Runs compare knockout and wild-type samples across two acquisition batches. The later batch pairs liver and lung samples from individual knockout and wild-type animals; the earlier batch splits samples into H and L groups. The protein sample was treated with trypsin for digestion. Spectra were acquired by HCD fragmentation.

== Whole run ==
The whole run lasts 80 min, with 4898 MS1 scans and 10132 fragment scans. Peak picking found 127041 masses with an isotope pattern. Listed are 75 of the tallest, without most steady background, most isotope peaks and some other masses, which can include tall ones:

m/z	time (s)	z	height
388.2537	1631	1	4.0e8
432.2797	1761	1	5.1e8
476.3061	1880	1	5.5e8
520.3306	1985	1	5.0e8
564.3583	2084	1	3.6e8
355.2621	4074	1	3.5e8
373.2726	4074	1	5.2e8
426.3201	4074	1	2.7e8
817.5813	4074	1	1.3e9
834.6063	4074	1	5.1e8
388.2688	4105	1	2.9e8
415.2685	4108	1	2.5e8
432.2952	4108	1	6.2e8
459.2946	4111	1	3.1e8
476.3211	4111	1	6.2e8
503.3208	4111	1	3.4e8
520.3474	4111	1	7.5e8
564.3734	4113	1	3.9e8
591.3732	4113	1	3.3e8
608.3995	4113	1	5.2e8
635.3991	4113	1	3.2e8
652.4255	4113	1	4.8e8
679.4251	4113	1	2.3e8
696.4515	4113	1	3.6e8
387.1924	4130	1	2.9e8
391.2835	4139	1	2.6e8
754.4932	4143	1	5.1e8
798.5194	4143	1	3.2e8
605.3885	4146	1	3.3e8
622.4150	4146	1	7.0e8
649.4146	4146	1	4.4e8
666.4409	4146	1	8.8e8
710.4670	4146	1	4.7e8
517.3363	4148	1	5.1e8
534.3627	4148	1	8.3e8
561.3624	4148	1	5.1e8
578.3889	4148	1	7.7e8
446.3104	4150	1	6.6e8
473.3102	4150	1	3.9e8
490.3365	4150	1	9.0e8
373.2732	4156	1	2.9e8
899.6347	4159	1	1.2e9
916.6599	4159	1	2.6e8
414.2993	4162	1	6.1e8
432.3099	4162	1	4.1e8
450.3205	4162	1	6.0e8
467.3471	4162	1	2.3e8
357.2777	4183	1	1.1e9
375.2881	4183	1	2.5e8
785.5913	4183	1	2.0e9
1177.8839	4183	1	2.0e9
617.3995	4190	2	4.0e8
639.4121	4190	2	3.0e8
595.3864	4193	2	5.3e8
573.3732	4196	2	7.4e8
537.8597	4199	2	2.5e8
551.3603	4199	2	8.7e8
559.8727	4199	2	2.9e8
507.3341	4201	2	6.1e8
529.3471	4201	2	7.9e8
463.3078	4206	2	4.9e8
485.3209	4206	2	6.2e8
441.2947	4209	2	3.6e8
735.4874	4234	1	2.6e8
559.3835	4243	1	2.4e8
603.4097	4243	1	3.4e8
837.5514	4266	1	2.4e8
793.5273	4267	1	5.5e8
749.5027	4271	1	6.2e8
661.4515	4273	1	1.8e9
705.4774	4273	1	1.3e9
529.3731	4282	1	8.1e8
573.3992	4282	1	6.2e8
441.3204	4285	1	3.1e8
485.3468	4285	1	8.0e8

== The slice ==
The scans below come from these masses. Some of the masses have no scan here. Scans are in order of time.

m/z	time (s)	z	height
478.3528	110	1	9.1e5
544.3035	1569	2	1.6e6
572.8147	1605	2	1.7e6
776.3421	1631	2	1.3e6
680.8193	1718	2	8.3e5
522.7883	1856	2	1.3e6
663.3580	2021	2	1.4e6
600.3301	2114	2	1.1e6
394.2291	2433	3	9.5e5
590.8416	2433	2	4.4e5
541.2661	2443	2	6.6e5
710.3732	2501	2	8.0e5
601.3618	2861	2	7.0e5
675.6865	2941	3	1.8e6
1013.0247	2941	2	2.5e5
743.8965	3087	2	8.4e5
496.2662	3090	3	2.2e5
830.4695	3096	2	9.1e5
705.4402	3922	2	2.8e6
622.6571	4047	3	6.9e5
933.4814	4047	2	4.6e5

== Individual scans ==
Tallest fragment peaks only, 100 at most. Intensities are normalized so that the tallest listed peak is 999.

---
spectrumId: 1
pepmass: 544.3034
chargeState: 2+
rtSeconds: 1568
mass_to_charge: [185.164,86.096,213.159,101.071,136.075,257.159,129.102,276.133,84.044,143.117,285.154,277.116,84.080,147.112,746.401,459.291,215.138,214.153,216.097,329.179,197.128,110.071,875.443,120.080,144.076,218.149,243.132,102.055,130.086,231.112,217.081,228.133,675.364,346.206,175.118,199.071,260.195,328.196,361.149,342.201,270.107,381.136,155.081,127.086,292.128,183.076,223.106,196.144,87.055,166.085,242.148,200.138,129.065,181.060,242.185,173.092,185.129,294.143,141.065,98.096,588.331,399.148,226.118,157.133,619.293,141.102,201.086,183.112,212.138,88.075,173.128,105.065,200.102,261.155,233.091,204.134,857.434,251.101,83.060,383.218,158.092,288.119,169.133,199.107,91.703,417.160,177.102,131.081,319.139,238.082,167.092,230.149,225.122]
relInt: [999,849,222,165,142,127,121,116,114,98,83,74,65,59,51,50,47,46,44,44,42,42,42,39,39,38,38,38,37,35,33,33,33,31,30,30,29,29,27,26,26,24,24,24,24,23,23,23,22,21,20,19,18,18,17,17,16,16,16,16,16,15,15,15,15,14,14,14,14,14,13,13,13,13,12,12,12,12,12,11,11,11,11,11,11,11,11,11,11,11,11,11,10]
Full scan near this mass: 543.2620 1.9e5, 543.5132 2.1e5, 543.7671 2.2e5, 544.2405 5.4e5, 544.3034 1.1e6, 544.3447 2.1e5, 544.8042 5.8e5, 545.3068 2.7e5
Peaks accounted for:
185.164 a2
86.096 imm. L/I
213.159 b2
101.071 imm. Q
129.102 y1-H2O
84.044 imm. E-H2O
84.080 imm. K-NH3
147.112 y1
746.401 y7
459.291 y4
215.138 internal IE-CO
214.153 internal IQ-CO
329.179 y3-NH3
875.443 y8
218.149 y2
243.132 internal IE
102.055 imm. E
130.086 y1-NH3
217.081 internal SE
675.364 y6
346.206 y3
199.071 internal SE-H2O
328.196 y3-H2O
342.201 b3
270.107 internal EAS-H2O
183.076 internal EA-H2O
242.148 internal IQ
200.138 y2-H2O
173.092 internal EA-CO
588.331 y5
201.086 internal EA
200.102 internal QA
857.434 y8-H2O
288.119 internal EAS
417.160 internal EASE
225.122 internal IE-H2O
Peptide: VIEASEIQAK - 99%

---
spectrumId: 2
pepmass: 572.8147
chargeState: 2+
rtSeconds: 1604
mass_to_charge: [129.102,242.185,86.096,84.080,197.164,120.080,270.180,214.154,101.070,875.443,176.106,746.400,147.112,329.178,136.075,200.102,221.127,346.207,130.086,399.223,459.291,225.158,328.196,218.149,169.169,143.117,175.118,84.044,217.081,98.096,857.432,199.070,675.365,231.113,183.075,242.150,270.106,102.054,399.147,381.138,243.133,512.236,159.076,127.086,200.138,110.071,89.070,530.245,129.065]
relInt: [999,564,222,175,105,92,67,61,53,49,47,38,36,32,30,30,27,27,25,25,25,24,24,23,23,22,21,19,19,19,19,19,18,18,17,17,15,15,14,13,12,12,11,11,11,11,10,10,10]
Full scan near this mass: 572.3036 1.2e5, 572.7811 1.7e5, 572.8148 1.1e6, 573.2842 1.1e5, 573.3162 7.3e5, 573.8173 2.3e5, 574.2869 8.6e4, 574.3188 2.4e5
Compared with scan 1, the neutral mass is about 57.02 Da heavier. Shared peaks include that scan's y1, y2, y3, y4, y6, y7 and y8. Moved by the same mass: that scan's b2 to 270.180, b3 to 399.223.
Peaks accounted for:
129.102 a1
242.185 a2
86.096 imm. L/I
84.080 imm. K-NH3
270.180 b2
214.154 internal IQ-CO
101.070 imm. Q
875.443 y8
746.400 y7
147.112 y1
329.178 y3-NH3
200.102 internal QA
346.207 y3
130.086 y1-NH3
399.223 b3
459.291 y4
328.196 y3-H2O
218.149 y2
84.044 imm. E-H2O
217.081 internal SE
857.432 y8-H2O
199.070 internal SE-H2O
675.365 y6
242.150 internal IQ
102.054 imm. E
243.133 internal IE
159.076 internal AS
200.138 y2-H2O
Peptide: [+57.0215]-VIEASEIQAK - 75%

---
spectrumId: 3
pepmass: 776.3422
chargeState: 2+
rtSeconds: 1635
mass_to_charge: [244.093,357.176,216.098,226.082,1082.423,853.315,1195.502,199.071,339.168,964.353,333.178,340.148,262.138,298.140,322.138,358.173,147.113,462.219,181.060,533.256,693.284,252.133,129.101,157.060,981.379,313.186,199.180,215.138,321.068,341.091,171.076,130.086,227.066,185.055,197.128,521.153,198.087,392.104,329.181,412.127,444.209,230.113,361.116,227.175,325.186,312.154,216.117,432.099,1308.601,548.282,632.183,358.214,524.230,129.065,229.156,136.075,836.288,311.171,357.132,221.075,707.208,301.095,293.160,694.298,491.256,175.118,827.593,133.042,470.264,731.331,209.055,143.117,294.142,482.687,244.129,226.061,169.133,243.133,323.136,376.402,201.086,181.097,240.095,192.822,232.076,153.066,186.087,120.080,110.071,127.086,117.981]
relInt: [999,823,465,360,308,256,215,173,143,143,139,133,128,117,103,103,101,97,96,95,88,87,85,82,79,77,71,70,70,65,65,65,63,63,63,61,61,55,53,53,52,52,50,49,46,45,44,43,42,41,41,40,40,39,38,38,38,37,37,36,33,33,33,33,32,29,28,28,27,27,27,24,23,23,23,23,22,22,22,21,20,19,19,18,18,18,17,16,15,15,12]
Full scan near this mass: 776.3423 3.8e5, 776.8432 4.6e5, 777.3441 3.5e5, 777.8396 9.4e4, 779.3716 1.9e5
Peaks accounted for:
244.093 b2
357.176 b3
216.098 a2
226.082 b2-H2O
1082.423 y9
853.315 y7
1195.502 y10
339.168 b3-H2O
964.353 y8-NH3
333.178 y3
340.148 b3-NH3
262.138 y2
147.113 y1
462.219 y4
533.256 y5
693.284 y6
129.101 y1-H2O
981.379 y8
199.180 internal IL-CO
215.138 internal LT
321.068 internal C[+57.0215]C[+57.0215]
130.086 y1-NH3
227.066 b2-NH3
197.128 internal LT-H2O
392.104 internal C[+57.0215]C[+57.0215]A
329.181 a3
444.209 y4-H2O
230.113 internal TQ
361.116 internal C[+57.0215]AE
227.175 internal IL
1308.601 y11
836.288 y7-NH3
133.042 imm. C(cam)
470.264 b4
244.129 y2-H2O
243.133 internal EI
201.086 internal AE
232.076 internal C[+57.0215]A
Peptide: NEILTQC[+57.0215]C[+57.0215]AEADK - 99%

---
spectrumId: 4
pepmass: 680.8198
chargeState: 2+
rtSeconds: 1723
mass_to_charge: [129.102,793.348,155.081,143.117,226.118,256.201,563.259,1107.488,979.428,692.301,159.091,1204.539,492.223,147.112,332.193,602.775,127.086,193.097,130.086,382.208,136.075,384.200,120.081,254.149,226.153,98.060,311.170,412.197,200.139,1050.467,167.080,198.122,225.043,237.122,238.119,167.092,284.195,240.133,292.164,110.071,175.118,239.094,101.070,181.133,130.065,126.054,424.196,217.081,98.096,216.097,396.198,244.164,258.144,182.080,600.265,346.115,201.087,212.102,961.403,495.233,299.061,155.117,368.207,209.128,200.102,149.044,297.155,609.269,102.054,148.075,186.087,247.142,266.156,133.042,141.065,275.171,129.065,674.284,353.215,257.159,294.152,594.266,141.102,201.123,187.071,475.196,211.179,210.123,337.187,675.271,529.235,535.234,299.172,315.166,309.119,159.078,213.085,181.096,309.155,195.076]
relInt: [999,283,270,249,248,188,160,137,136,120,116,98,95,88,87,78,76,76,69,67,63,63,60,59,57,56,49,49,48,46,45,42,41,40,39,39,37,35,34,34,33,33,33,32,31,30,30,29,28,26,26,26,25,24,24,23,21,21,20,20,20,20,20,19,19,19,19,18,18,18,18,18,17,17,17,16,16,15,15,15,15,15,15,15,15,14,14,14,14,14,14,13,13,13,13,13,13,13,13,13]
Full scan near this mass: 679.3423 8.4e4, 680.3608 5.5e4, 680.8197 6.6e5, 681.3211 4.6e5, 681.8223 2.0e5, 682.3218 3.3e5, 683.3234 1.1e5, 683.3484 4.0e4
Peaks accounted for:
129.102 a1
793.348 y7
155.081 internal PG
226.118 internal PGA
563.259 y5
1107.488 y10
979.428 y8
692.301 y6
159.091 imm. W
1204.539 y11
492.223 y4
147.112 y1
332.193 y3
602.775 y11++
127.086 internal PG-CO
130.086 y1-NH3
382.208 b4
254.149 b2
226.153 a2
311.170 b3
412.197 internal PGAW
1050.467 y9
101.070 imm. Q
258.144 y2-NH3
346.115 internal C[+57.0215]GQ
201.087 internal EA
102.054 imm. E
186.087 internal GQ
133.042 imm. C(cam)
275.171 y2
129.065 internal GA
674.284 y6-H2O
257.159 y2-H2O
594.266 y11-NH3++
475.196 y4-NH3
675.271 y6-NH3
315.166 y3-NH3
Peptide: [+57.0215]-VPGAWTEAC[+57.0215]GQK - 85%

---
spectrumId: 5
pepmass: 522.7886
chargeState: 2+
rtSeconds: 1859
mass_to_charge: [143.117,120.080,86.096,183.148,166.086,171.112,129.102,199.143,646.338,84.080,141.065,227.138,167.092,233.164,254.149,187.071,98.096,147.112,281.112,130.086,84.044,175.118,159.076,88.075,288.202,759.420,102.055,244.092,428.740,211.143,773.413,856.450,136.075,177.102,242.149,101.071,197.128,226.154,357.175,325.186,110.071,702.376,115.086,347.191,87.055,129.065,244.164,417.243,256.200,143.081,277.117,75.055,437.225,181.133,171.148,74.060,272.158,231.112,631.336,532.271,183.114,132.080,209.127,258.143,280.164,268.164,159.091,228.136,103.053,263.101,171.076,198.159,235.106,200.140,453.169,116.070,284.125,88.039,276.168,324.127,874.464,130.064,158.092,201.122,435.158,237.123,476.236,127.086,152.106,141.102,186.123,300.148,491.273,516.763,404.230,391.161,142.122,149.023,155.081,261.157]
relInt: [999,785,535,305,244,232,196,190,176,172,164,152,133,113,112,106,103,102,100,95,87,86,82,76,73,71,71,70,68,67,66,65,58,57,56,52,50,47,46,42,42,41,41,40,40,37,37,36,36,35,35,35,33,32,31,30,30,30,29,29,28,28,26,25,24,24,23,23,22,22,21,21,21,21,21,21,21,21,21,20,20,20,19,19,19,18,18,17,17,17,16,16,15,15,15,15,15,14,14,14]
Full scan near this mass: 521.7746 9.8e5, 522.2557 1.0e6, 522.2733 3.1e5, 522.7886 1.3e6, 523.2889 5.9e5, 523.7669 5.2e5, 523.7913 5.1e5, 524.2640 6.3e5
Peaks accounted for:
143.117 a1
86.096 imm. L/I
171.112 b1
254.149 b2-H2O
84.044 imm. E-H2O
175.118 y1
288.202 y2
102.055 imm. E
773.413 y7
856.450 y8-H2O
242.149 internal AAV
357.175 internal AAVD
325.186 b3-H2O
702.376 y6
244.164 a2
417.243 y3
74.060 imm. T
272.158 b2
631.336 y5
532.271 y4
88.039 imm. D
874.464 y8
158.092 y1-NH3
Peptide: [+57.0215]-LTAAVDELR - 75%

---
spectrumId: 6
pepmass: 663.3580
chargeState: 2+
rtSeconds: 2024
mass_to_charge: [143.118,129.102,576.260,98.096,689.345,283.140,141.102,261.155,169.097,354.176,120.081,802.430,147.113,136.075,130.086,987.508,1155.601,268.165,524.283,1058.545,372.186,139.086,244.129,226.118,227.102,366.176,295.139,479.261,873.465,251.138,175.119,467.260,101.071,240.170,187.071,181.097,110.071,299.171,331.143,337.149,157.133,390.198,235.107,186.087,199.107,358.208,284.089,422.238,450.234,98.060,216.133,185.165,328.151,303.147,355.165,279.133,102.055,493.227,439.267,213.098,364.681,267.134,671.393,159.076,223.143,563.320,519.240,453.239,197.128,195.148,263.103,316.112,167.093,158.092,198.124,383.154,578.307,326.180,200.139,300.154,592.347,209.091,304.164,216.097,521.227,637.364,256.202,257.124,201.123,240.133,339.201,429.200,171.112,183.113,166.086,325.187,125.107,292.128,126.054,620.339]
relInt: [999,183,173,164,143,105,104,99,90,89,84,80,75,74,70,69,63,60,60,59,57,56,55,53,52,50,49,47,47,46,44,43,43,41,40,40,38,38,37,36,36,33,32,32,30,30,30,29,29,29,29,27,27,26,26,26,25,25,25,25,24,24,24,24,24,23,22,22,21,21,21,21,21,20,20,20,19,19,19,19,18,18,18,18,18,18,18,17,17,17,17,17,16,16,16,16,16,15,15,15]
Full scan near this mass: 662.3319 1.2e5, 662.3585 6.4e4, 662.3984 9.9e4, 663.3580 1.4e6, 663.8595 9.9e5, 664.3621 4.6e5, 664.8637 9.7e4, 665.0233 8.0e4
Peaks accounted for:
143.118 a1
129.102 y1-H2O
576.260 y5
689.345 y6
283.140 internal PAN
141.102 internal PA-CO
261.155 y2
169.097 internal PA
354.176 internal PANA
802.430 y7
147.113 y1
130.086 y1-NH3
987.508 y9
1155.601 y11
268.165 b2
524.283 b5
1058.545 y10
372.186 y3-H2O
244.129 y2-NH3
873.465 y8
467.260 internal PANAL
240.170 a2
187.071 internal GE
299.171 internal NAL
390.198 y3
186.087 internal AN
102.055 imm. E
159.076 internal GE-CO
519.240 y4
316.112 internal GEE
158.092 internal AN-CO
578.307 y11++
300.154 internal LGE
637.364 b6
257.124 internal ANA
339.201 b3
429.200 internal LGEE
171.112 b1
620.339 b6-NH3
Peptide: [+57.0215]-LPANALLGEENK - 85%

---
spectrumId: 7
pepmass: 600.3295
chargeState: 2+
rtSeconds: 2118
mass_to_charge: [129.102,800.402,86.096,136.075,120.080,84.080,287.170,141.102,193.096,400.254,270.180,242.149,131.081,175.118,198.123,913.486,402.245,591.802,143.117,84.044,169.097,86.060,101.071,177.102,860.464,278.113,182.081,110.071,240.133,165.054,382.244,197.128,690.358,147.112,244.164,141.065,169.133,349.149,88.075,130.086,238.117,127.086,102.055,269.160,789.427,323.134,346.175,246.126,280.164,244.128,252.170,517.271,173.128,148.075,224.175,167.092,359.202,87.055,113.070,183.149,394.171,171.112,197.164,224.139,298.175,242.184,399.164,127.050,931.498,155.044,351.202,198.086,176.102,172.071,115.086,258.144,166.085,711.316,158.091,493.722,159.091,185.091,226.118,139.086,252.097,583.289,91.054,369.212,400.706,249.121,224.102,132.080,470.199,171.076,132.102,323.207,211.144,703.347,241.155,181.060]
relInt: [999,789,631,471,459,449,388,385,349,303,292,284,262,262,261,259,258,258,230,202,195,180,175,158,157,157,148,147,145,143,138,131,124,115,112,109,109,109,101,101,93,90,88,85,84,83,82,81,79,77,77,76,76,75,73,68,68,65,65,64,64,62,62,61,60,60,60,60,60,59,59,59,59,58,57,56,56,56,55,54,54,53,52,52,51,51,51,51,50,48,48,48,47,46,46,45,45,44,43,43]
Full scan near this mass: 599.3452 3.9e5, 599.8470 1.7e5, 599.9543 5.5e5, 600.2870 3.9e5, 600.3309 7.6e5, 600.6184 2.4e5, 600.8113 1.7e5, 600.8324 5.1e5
Peaks accounted for:
800.402 y7
86.096 imm. L/I
84.080 imm. K-NH3
287.170 b2
400.254 b3
131.081 a1
175.118 y1
913.486 y8
402.245 y4
382.244 b3-H2O
269.160 b2-H2O
517.271 y5
399.164 internal PWD
158.091 y1-NH3
159.091 imm. W
400.706 y7++
470.199 internal PWDA
703.347 y6
Peptide: [+57.0215]-TKLPWDAVGR - 50%; alternatively TK[+57.0215]LPWDAVGR - 15%
Same sequence; the site is what is uncertain.

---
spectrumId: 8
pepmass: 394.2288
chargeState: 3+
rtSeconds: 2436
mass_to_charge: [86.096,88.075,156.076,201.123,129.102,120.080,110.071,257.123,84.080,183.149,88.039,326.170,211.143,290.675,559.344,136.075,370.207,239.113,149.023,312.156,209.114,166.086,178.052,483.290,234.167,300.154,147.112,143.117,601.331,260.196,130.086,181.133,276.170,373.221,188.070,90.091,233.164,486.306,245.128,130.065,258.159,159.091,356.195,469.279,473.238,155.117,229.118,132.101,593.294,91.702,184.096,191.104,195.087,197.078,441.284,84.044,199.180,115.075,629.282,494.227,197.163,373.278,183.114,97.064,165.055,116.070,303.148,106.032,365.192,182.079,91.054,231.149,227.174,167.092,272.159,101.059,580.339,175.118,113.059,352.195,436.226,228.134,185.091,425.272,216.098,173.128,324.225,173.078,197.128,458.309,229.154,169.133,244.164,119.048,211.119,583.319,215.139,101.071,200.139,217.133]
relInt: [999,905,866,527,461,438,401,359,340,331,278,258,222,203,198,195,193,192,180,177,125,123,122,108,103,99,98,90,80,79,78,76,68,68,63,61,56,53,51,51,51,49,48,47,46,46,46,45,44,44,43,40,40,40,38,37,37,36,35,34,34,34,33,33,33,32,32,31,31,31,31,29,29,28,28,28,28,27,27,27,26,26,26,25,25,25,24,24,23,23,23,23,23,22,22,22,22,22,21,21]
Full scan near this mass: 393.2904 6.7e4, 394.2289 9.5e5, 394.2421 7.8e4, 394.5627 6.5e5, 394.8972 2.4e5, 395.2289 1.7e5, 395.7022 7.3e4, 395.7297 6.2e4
Peaks accounted for:
86.096 imm. L/I
156.076 y1
120.080 imm. F
110.071 imm. H
257.123 y2
84.080 imm. K-NH3
88.039 imm. D
326.170 internal PLD
290.675 y5++
370.207 y3
239.113 y2-H2O
483.290 y4
601.331 b5
276.170 b2
373.221 b3
486.306 b4
258.159 b2-H2O
356.195 b3-NH3
469.279 b4-NH3
473.238 internal FPLD
580.339 y5
352.195 y3-H2O
425.272 internal PLIT
324.225 internal PLI
458.309 a4
583.319 b5-H2O
Peptide: KFPLDPLITH - 99%

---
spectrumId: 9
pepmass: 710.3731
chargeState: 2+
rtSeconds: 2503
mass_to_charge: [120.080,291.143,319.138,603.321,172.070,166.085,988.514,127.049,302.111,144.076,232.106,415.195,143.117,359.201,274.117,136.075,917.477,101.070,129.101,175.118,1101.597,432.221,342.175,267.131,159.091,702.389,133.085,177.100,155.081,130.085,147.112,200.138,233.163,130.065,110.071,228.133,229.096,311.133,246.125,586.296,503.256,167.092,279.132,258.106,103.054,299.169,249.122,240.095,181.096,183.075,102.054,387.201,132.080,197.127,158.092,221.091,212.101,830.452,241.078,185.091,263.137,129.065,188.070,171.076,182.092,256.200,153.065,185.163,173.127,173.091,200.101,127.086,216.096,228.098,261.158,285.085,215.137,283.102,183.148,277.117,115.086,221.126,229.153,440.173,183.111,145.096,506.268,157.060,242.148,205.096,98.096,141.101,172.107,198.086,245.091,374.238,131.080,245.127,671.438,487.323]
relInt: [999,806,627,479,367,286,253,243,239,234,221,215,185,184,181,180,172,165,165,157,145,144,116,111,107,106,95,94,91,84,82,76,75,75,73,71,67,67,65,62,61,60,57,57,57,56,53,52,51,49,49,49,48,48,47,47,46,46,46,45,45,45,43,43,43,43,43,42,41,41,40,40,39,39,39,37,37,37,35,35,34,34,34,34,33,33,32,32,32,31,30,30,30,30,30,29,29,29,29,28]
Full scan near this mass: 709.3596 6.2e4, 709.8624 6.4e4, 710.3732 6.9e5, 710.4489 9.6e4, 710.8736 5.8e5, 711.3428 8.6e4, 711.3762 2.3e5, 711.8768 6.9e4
Peaks accounted for:
120.080 imm. F
291.143 a2
319.138 b2
603.321 y5
172.070 b1
988.514 y9
302.111 b2-NH3
144.076 a1
415.195 b3-NH3
359.201 y3
917.477 y8
101.070 imm. Q
175.118 y1
1101.597 y10
432.221 b3
342.175 y3-NH3
702.389 y6
200.138 internal QV-CO
233.163 internal FL-CO
228.133 internal QV
586.296 y5-NH3
503.256 b4
197.127 internal VP
158.092 y1-NH3
830.452 y7
185.091 internal PS
216.096 internal SQ
261.158 internal FL
506.268 y4
198.086 internal SQ-H2O
245.127 internal PF
Peptide: [+57.0215]-NFLASQVPFPSR - 85%

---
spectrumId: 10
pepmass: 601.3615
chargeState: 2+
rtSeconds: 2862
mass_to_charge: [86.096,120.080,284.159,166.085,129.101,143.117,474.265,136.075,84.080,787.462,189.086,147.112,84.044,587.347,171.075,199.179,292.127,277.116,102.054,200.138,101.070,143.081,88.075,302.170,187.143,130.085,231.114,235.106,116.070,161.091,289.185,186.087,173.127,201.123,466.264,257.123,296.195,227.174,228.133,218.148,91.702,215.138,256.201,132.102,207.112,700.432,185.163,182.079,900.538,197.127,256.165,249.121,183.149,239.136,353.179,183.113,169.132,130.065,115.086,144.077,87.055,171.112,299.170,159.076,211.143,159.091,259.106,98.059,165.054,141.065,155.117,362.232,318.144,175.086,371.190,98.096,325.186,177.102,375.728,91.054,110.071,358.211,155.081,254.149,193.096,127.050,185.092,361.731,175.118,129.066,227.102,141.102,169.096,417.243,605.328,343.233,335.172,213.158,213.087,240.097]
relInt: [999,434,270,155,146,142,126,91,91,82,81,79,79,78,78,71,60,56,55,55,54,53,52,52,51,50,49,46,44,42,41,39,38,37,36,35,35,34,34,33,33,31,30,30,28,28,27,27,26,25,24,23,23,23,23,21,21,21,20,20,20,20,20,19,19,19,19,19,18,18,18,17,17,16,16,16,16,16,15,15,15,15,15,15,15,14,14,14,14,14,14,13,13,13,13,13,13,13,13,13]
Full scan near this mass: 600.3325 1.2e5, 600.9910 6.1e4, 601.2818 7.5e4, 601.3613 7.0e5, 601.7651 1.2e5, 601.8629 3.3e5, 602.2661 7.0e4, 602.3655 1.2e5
Peaks accounted for:
86.096 imm. L/I
284.159 b3-H2O
129.101 y1-H2O
143.117 internal LG-CO
474.265 y5
84.080 imm. K-NH3
787.462 y8
189.086 b2
147.112 y1
84.044 imm. Q-NH3
587.347 y6
171.075 b2-H2O
199.179 internal IL-CO
200.138 y2-H2O
101.070 imm. Q
143.081 internal AA
302.170 b3
187.143 internal TI-CO
130.085 y1-NH3
161.091 a2
289.185 y3
186.087 internal GQ
201.123 y2-NH3
257.123 internal GQA
227.174 internal IL
218.148 y2
215.138 internal TI
700.432 y7
900.538 y9
197.127 internal TI-H2O
115.086 internal AA-CO
171.112 internal LG
299.170 internal LGQ
417.243 y4
Peptide: STILSILGQAAK - 99%

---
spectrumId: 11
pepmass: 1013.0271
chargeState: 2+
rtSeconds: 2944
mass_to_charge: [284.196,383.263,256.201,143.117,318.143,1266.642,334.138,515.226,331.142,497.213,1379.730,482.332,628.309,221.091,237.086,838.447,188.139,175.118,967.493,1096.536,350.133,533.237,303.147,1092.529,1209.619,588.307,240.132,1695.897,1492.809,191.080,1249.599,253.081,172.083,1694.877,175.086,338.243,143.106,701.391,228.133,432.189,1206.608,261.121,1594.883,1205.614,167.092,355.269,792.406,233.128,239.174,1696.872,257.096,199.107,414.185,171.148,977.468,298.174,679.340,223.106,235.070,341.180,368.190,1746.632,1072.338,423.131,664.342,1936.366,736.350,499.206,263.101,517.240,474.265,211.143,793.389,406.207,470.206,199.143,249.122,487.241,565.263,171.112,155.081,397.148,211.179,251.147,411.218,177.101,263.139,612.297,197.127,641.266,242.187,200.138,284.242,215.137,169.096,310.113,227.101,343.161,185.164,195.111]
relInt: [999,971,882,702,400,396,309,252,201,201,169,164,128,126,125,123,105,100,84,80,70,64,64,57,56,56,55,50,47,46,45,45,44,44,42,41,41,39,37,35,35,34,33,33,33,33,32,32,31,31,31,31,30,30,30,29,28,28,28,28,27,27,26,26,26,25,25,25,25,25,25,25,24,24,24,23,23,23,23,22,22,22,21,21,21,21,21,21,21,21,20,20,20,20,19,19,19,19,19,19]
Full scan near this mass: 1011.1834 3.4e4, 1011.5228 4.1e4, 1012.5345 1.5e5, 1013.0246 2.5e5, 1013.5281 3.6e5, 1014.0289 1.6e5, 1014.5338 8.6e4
Peaks accounted for:
284.196 internal LIG
143.117 a1
1266.642 y11
515.226 b4-H2O
331.142 b2
1379.730 y12
628.309 b5-H2O
838.447 y7
175.118 y1
967.493 y8
1096.536 y9
533.237 b4
303.147 a2
1209.619 y10
588.307 y5
1492.809 y13
701.391 y6
432.189 b3
474.265 y4
171.112 b1
Peptide: [+57.0215]-IC[+57.0215]TTLIGLEEHLNALDR - 90%

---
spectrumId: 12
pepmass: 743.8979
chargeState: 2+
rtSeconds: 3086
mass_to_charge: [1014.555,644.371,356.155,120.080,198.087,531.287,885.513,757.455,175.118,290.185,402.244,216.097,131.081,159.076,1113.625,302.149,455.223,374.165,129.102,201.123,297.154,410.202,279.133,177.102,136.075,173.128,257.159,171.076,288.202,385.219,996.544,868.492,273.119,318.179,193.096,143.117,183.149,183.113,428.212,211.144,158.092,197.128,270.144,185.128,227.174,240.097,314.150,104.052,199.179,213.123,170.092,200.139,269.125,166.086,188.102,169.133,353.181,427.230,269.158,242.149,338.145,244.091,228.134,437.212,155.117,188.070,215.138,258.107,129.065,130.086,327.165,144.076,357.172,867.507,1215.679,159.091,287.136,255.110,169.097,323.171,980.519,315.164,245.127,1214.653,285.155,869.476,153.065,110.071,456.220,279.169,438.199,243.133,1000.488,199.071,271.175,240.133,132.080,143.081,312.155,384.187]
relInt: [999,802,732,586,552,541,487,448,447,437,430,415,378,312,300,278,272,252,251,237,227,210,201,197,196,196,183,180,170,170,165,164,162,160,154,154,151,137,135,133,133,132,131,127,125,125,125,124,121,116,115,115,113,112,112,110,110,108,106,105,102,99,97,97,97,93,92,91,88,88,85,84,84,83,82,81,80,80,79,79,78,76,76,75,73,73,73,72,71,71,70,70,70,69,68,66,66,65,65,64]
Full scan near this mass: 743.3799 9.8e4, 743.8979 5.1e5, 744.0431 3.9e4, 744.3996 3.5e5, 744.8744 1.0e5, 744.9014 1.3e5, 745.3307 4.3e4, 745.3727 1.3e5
Peaks accounted for:
1014.555 y8
644.371 y5
356.155 b4-H2O
198.087 internal NT-H2O
531.287 y4
885.513 y7
757.455 y6
175.118 y1
402.244 y3
216.097 internal NT
131.081 a2
159.076 b2
1113.625 y9
455.223 b5-H2O
374.165 b4
201.123 internal TV
297.154 internal NTV-H2O
173.128 internal TV-CO
288.202 y2
385.219 y3-NH3
996.544 y8-H2O
868.492 y7-NH3
273.119 b3
183.113 internal TV-H2O
158.092 y1-NH3
227.174 internal II
240.097 internal EQ-H2O
199.179 internal II-CO
200.139 internal NL-CO
269.125 internal ANT-H2O
188.102 internal NT-CO
242.149 internal QI
244.091 internal EN
228.134 internal NL
215.138 internal IE-CO
258.107 internal EQ
867.507 y7-H2O
287.136 internal ANT
255.110 b3-H2O
315.164 internal NTV
245.127 a3
243.133 internal IE
271.175 y2-NH3
Peptide: SANTVEQIIENLR - 99%

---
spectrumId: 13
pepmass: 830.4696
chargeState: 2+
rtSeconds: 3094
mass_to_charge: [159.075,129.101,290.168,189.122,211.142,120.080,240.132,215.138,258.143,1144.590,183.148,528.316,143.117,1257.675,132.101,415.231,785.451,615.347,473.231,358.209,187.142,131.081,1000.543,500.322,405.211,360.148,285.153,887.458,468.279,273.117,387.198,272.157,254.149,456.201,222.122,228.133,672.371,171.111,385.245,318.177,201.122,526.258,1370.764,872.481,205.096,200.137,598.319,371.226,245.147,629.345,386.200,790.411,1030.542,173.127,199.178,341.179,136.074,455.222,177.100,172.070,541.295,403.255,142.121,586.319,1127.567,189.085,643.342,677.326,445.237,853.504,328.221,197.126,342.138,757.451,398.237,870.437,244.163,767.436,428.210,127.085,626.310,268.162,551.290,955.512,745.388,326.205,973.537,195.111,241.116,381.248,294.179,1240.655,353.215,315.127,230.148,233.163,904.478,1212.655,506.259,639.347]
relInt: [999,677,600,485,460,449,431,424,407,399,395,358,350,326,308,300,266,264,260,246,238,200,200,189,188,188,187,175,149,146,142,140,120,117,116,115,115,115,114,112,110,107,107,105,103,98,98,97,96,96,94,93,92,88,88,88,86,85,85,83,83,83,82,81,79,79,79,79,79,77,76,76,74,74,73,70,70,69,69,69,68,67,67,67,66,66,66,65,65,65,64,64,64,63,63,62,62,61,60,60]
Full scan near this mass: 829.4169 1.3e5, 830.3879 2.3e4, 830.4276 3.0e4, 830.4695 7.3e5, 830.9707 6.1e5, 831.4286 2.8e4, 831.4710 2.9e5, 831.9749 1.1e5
Peaks accounted for:
290.168 y3
189.122 y2
120.080 imm. F
240.132 b2-H2O
258.143 b2
1144.590 b11
528.316 internal PLFGI
1257.675 b12
132.101 y1
415.231 internal PLFG
785.451 b7
615.347 b5
358.209 internal PLF
405.211 internal FGIS
360.148 internal STGN
285.153 internal GNI
468.279 b4
273.117 internal TGN
272.157 y3-H2O
672.371 b6
171.111 y2-H2O
385.245 y4-H2O
318.177 internal LFG
1370.764 b13
872.481 b8
598.319 b5-NH3
629.345 b12++
386.200 internal TGNI
1030.542 b10
403.255 y4
1127.567 b11-NH3
328.221 internal IIT
757.451 a7
398.237 internal GNII
767.436 b7-H2O
955.512 b9-H2O
973.537 b9
241.116 b2-NH3
1240.655 b12-NH3
230.148 a2
Peptide: KEPLFGISTGNIITGL - 50%; alternatively KEPLFGISTGNLITGL - 50%
The I/L forms fit the peaks equally well.

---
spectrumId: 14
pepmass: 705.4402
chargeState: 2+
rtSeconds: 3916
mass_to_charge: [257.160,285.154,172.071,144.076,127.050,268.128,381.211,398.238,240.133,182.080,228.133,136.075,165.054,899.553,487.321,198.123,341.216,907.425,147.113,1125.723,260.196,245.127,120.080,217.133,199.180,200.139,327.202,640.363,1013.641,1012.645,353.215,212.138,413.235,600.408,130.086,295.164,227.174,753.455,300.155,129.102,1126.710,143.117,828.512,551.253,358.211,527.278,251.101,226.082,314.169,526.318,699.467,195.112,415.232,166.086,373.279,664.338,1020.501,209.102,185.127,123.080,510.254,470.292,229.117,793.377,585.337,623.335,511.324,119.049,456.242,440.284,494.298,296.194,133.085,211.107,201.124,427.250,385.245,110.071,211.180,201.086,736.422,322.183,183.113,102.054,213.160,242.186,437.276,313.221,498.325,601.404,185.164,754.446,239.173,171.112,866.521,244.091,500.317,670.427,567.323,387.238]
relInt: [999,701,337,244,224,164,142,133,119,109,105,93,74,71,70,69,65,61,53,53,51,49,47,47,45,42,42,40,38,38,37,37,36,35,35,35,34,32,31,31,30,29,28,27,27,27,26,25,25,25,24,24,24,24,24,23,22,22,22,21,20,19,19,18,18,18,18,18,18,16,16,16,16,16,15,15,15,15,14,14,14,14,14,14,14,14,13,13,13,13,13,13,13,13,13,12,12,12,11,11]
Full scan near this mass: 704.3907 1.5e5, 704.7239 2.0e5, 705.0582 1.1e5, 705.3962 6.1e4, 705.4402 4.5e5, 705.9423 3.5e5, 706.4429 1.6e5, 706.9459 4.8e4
Peaks accounted for:
257.160 a2
285.154 b2
172.071 b1
144.076 a1
268.128 b2-NH3
381.211 b3-NH3
398.238 b3
228.133 internal IN
899.553 y8
487.321 y4
341.216 internal INI
147.113 y1
1125.723 y10
260.196 y2
199.180 internal LL-CO
200.139 internal IN-CO
327.202 internal VIN
1013.641 y9 M+1
1012.645 y9
413.235 internal LAEV
600.408 y5
130.086 y1-NH3
227.174 internal LL
300.155 internal AEV
129.102 y1-H2O
828.512 y7
314.169 internal LAE
699.467 y6
373.279 y3
185.127 internal LA
470.292 y4-NH3
229.117 internal EV
511.324 b4
456.242 internal EVIN
440.284 internal VINI
494.298 b4-NH3
211.107 internal EV-H2O
201.124 internal EV-CO
427.250 internal LLAE
201.086 internal AE
102.054 imm. E
213.160 internal VI
242.186 y2-H2O
185.164 internal VI-CO
Peptide: [+57.0215]-NLLLAEVINIIK - 80%

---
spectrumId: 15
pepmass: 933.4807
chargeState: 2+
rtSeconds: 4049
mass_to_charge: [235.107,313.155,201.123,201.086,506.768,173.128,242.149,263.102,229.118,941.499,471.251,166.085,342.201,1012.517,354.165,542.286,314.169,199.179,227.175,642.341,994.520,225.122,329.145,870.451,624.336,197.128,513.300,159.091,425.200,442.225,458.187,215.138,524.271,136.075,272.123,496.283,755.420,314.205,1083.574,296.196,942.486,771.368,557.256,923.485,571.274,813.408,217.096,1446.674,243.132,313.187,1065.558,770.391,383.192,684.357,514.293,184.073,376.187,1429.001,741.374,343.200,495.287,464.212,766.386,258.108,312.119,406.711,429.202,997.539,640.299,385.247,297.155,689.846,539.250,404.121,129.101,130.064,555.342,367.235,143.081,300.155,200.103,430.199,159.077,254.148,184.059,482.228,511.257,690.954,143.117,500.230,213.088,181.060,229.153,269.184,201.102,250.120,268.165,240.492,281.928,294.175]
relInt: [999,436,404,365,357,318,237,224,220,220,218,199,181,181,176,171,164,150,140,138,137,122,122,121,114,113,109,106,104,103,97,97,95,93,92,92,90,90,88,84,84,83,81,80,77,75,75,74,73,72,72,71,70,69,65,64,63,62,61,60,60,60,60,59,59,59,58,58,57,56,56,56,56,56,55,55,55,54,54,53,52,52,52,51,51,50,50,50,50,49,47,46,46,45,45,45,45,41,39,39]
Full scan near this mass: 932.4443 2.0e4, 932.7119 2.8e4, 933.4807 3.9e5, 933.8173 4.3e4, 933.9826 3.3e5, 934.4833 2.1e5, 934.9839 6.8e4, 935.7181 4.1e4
Peaks accounted for:
313.155 y2
201.123 b2
173.128 a2
941.499 b9
166.085 y1
342.201 internal LID
1012.517 b10
314.169 internal AEI
642.341 b6
994.520 b10-H2O
329.145 internal QAE
870.451 b8
624.336 b6-H2O
513.300 b5
442.225 internal IQAE
272.123 internal AAE
496.283 b5-NH3
755.420 b7
314.205 b3
1083.574 b11
296.196 b3-H2O
923.485 b9-H2O
313.187 internal IQA
1065.558 b11-H2O
376.187 internal IDF
495.287 b5-H2O
258.108 internal DAA
300.155 internal IDA
Peptide: TVIQAEIDAAAELIDFF - 99%

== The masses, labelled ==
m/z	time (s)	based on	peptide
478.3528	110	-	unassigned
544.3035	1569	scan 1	VIEASEIQAK
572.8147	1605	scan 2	[+57.0215]-VIEASEIQAK (uncertain)
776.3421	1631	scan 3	NEILTQC[+57.0215]C[+57.0215]AEADK
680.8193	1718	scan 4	[+57.0215]-VPGAWTEAC[+57.0215]GQK
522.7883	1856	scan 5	[+57.0215]-LTAAVDELR (uncertain)
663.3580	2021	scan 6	[+57.0215]-LPANALLGEENK
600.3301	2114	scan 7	[+57.0215]-TKLPWDAVGR (uncertain)
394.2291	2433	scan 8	KFPLDPLITH
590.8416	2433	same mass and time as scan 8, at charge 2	KFPLDPLITH
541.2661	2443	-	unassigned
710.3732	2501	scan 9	[+57.0215]-NFLASQVPFPSR
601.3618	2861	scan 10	STILSILGQAAK
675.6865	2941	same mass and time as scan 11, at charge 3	[+57.0215]-IC[+57.0215]TTLIGLEEHLNALDR
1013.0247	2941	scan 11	[+57.0215]-IC[+57.0215]TTLIGLEEHLNALDR
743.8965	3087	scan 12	SANTVEQIIENLR
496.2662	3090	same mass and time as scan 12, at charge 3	SANTVEQIIENLR
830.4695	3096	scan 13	KEPLFGISTGNIITGL (I or L uncertain)
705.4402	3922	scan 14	[+57.0215]-NLLLAEVINIIK (uncertain)
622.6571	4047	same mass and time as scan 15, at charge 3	TVIQAEIDAAAELIDFF
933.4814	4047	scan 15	TVIQAEIDAAAELIDFF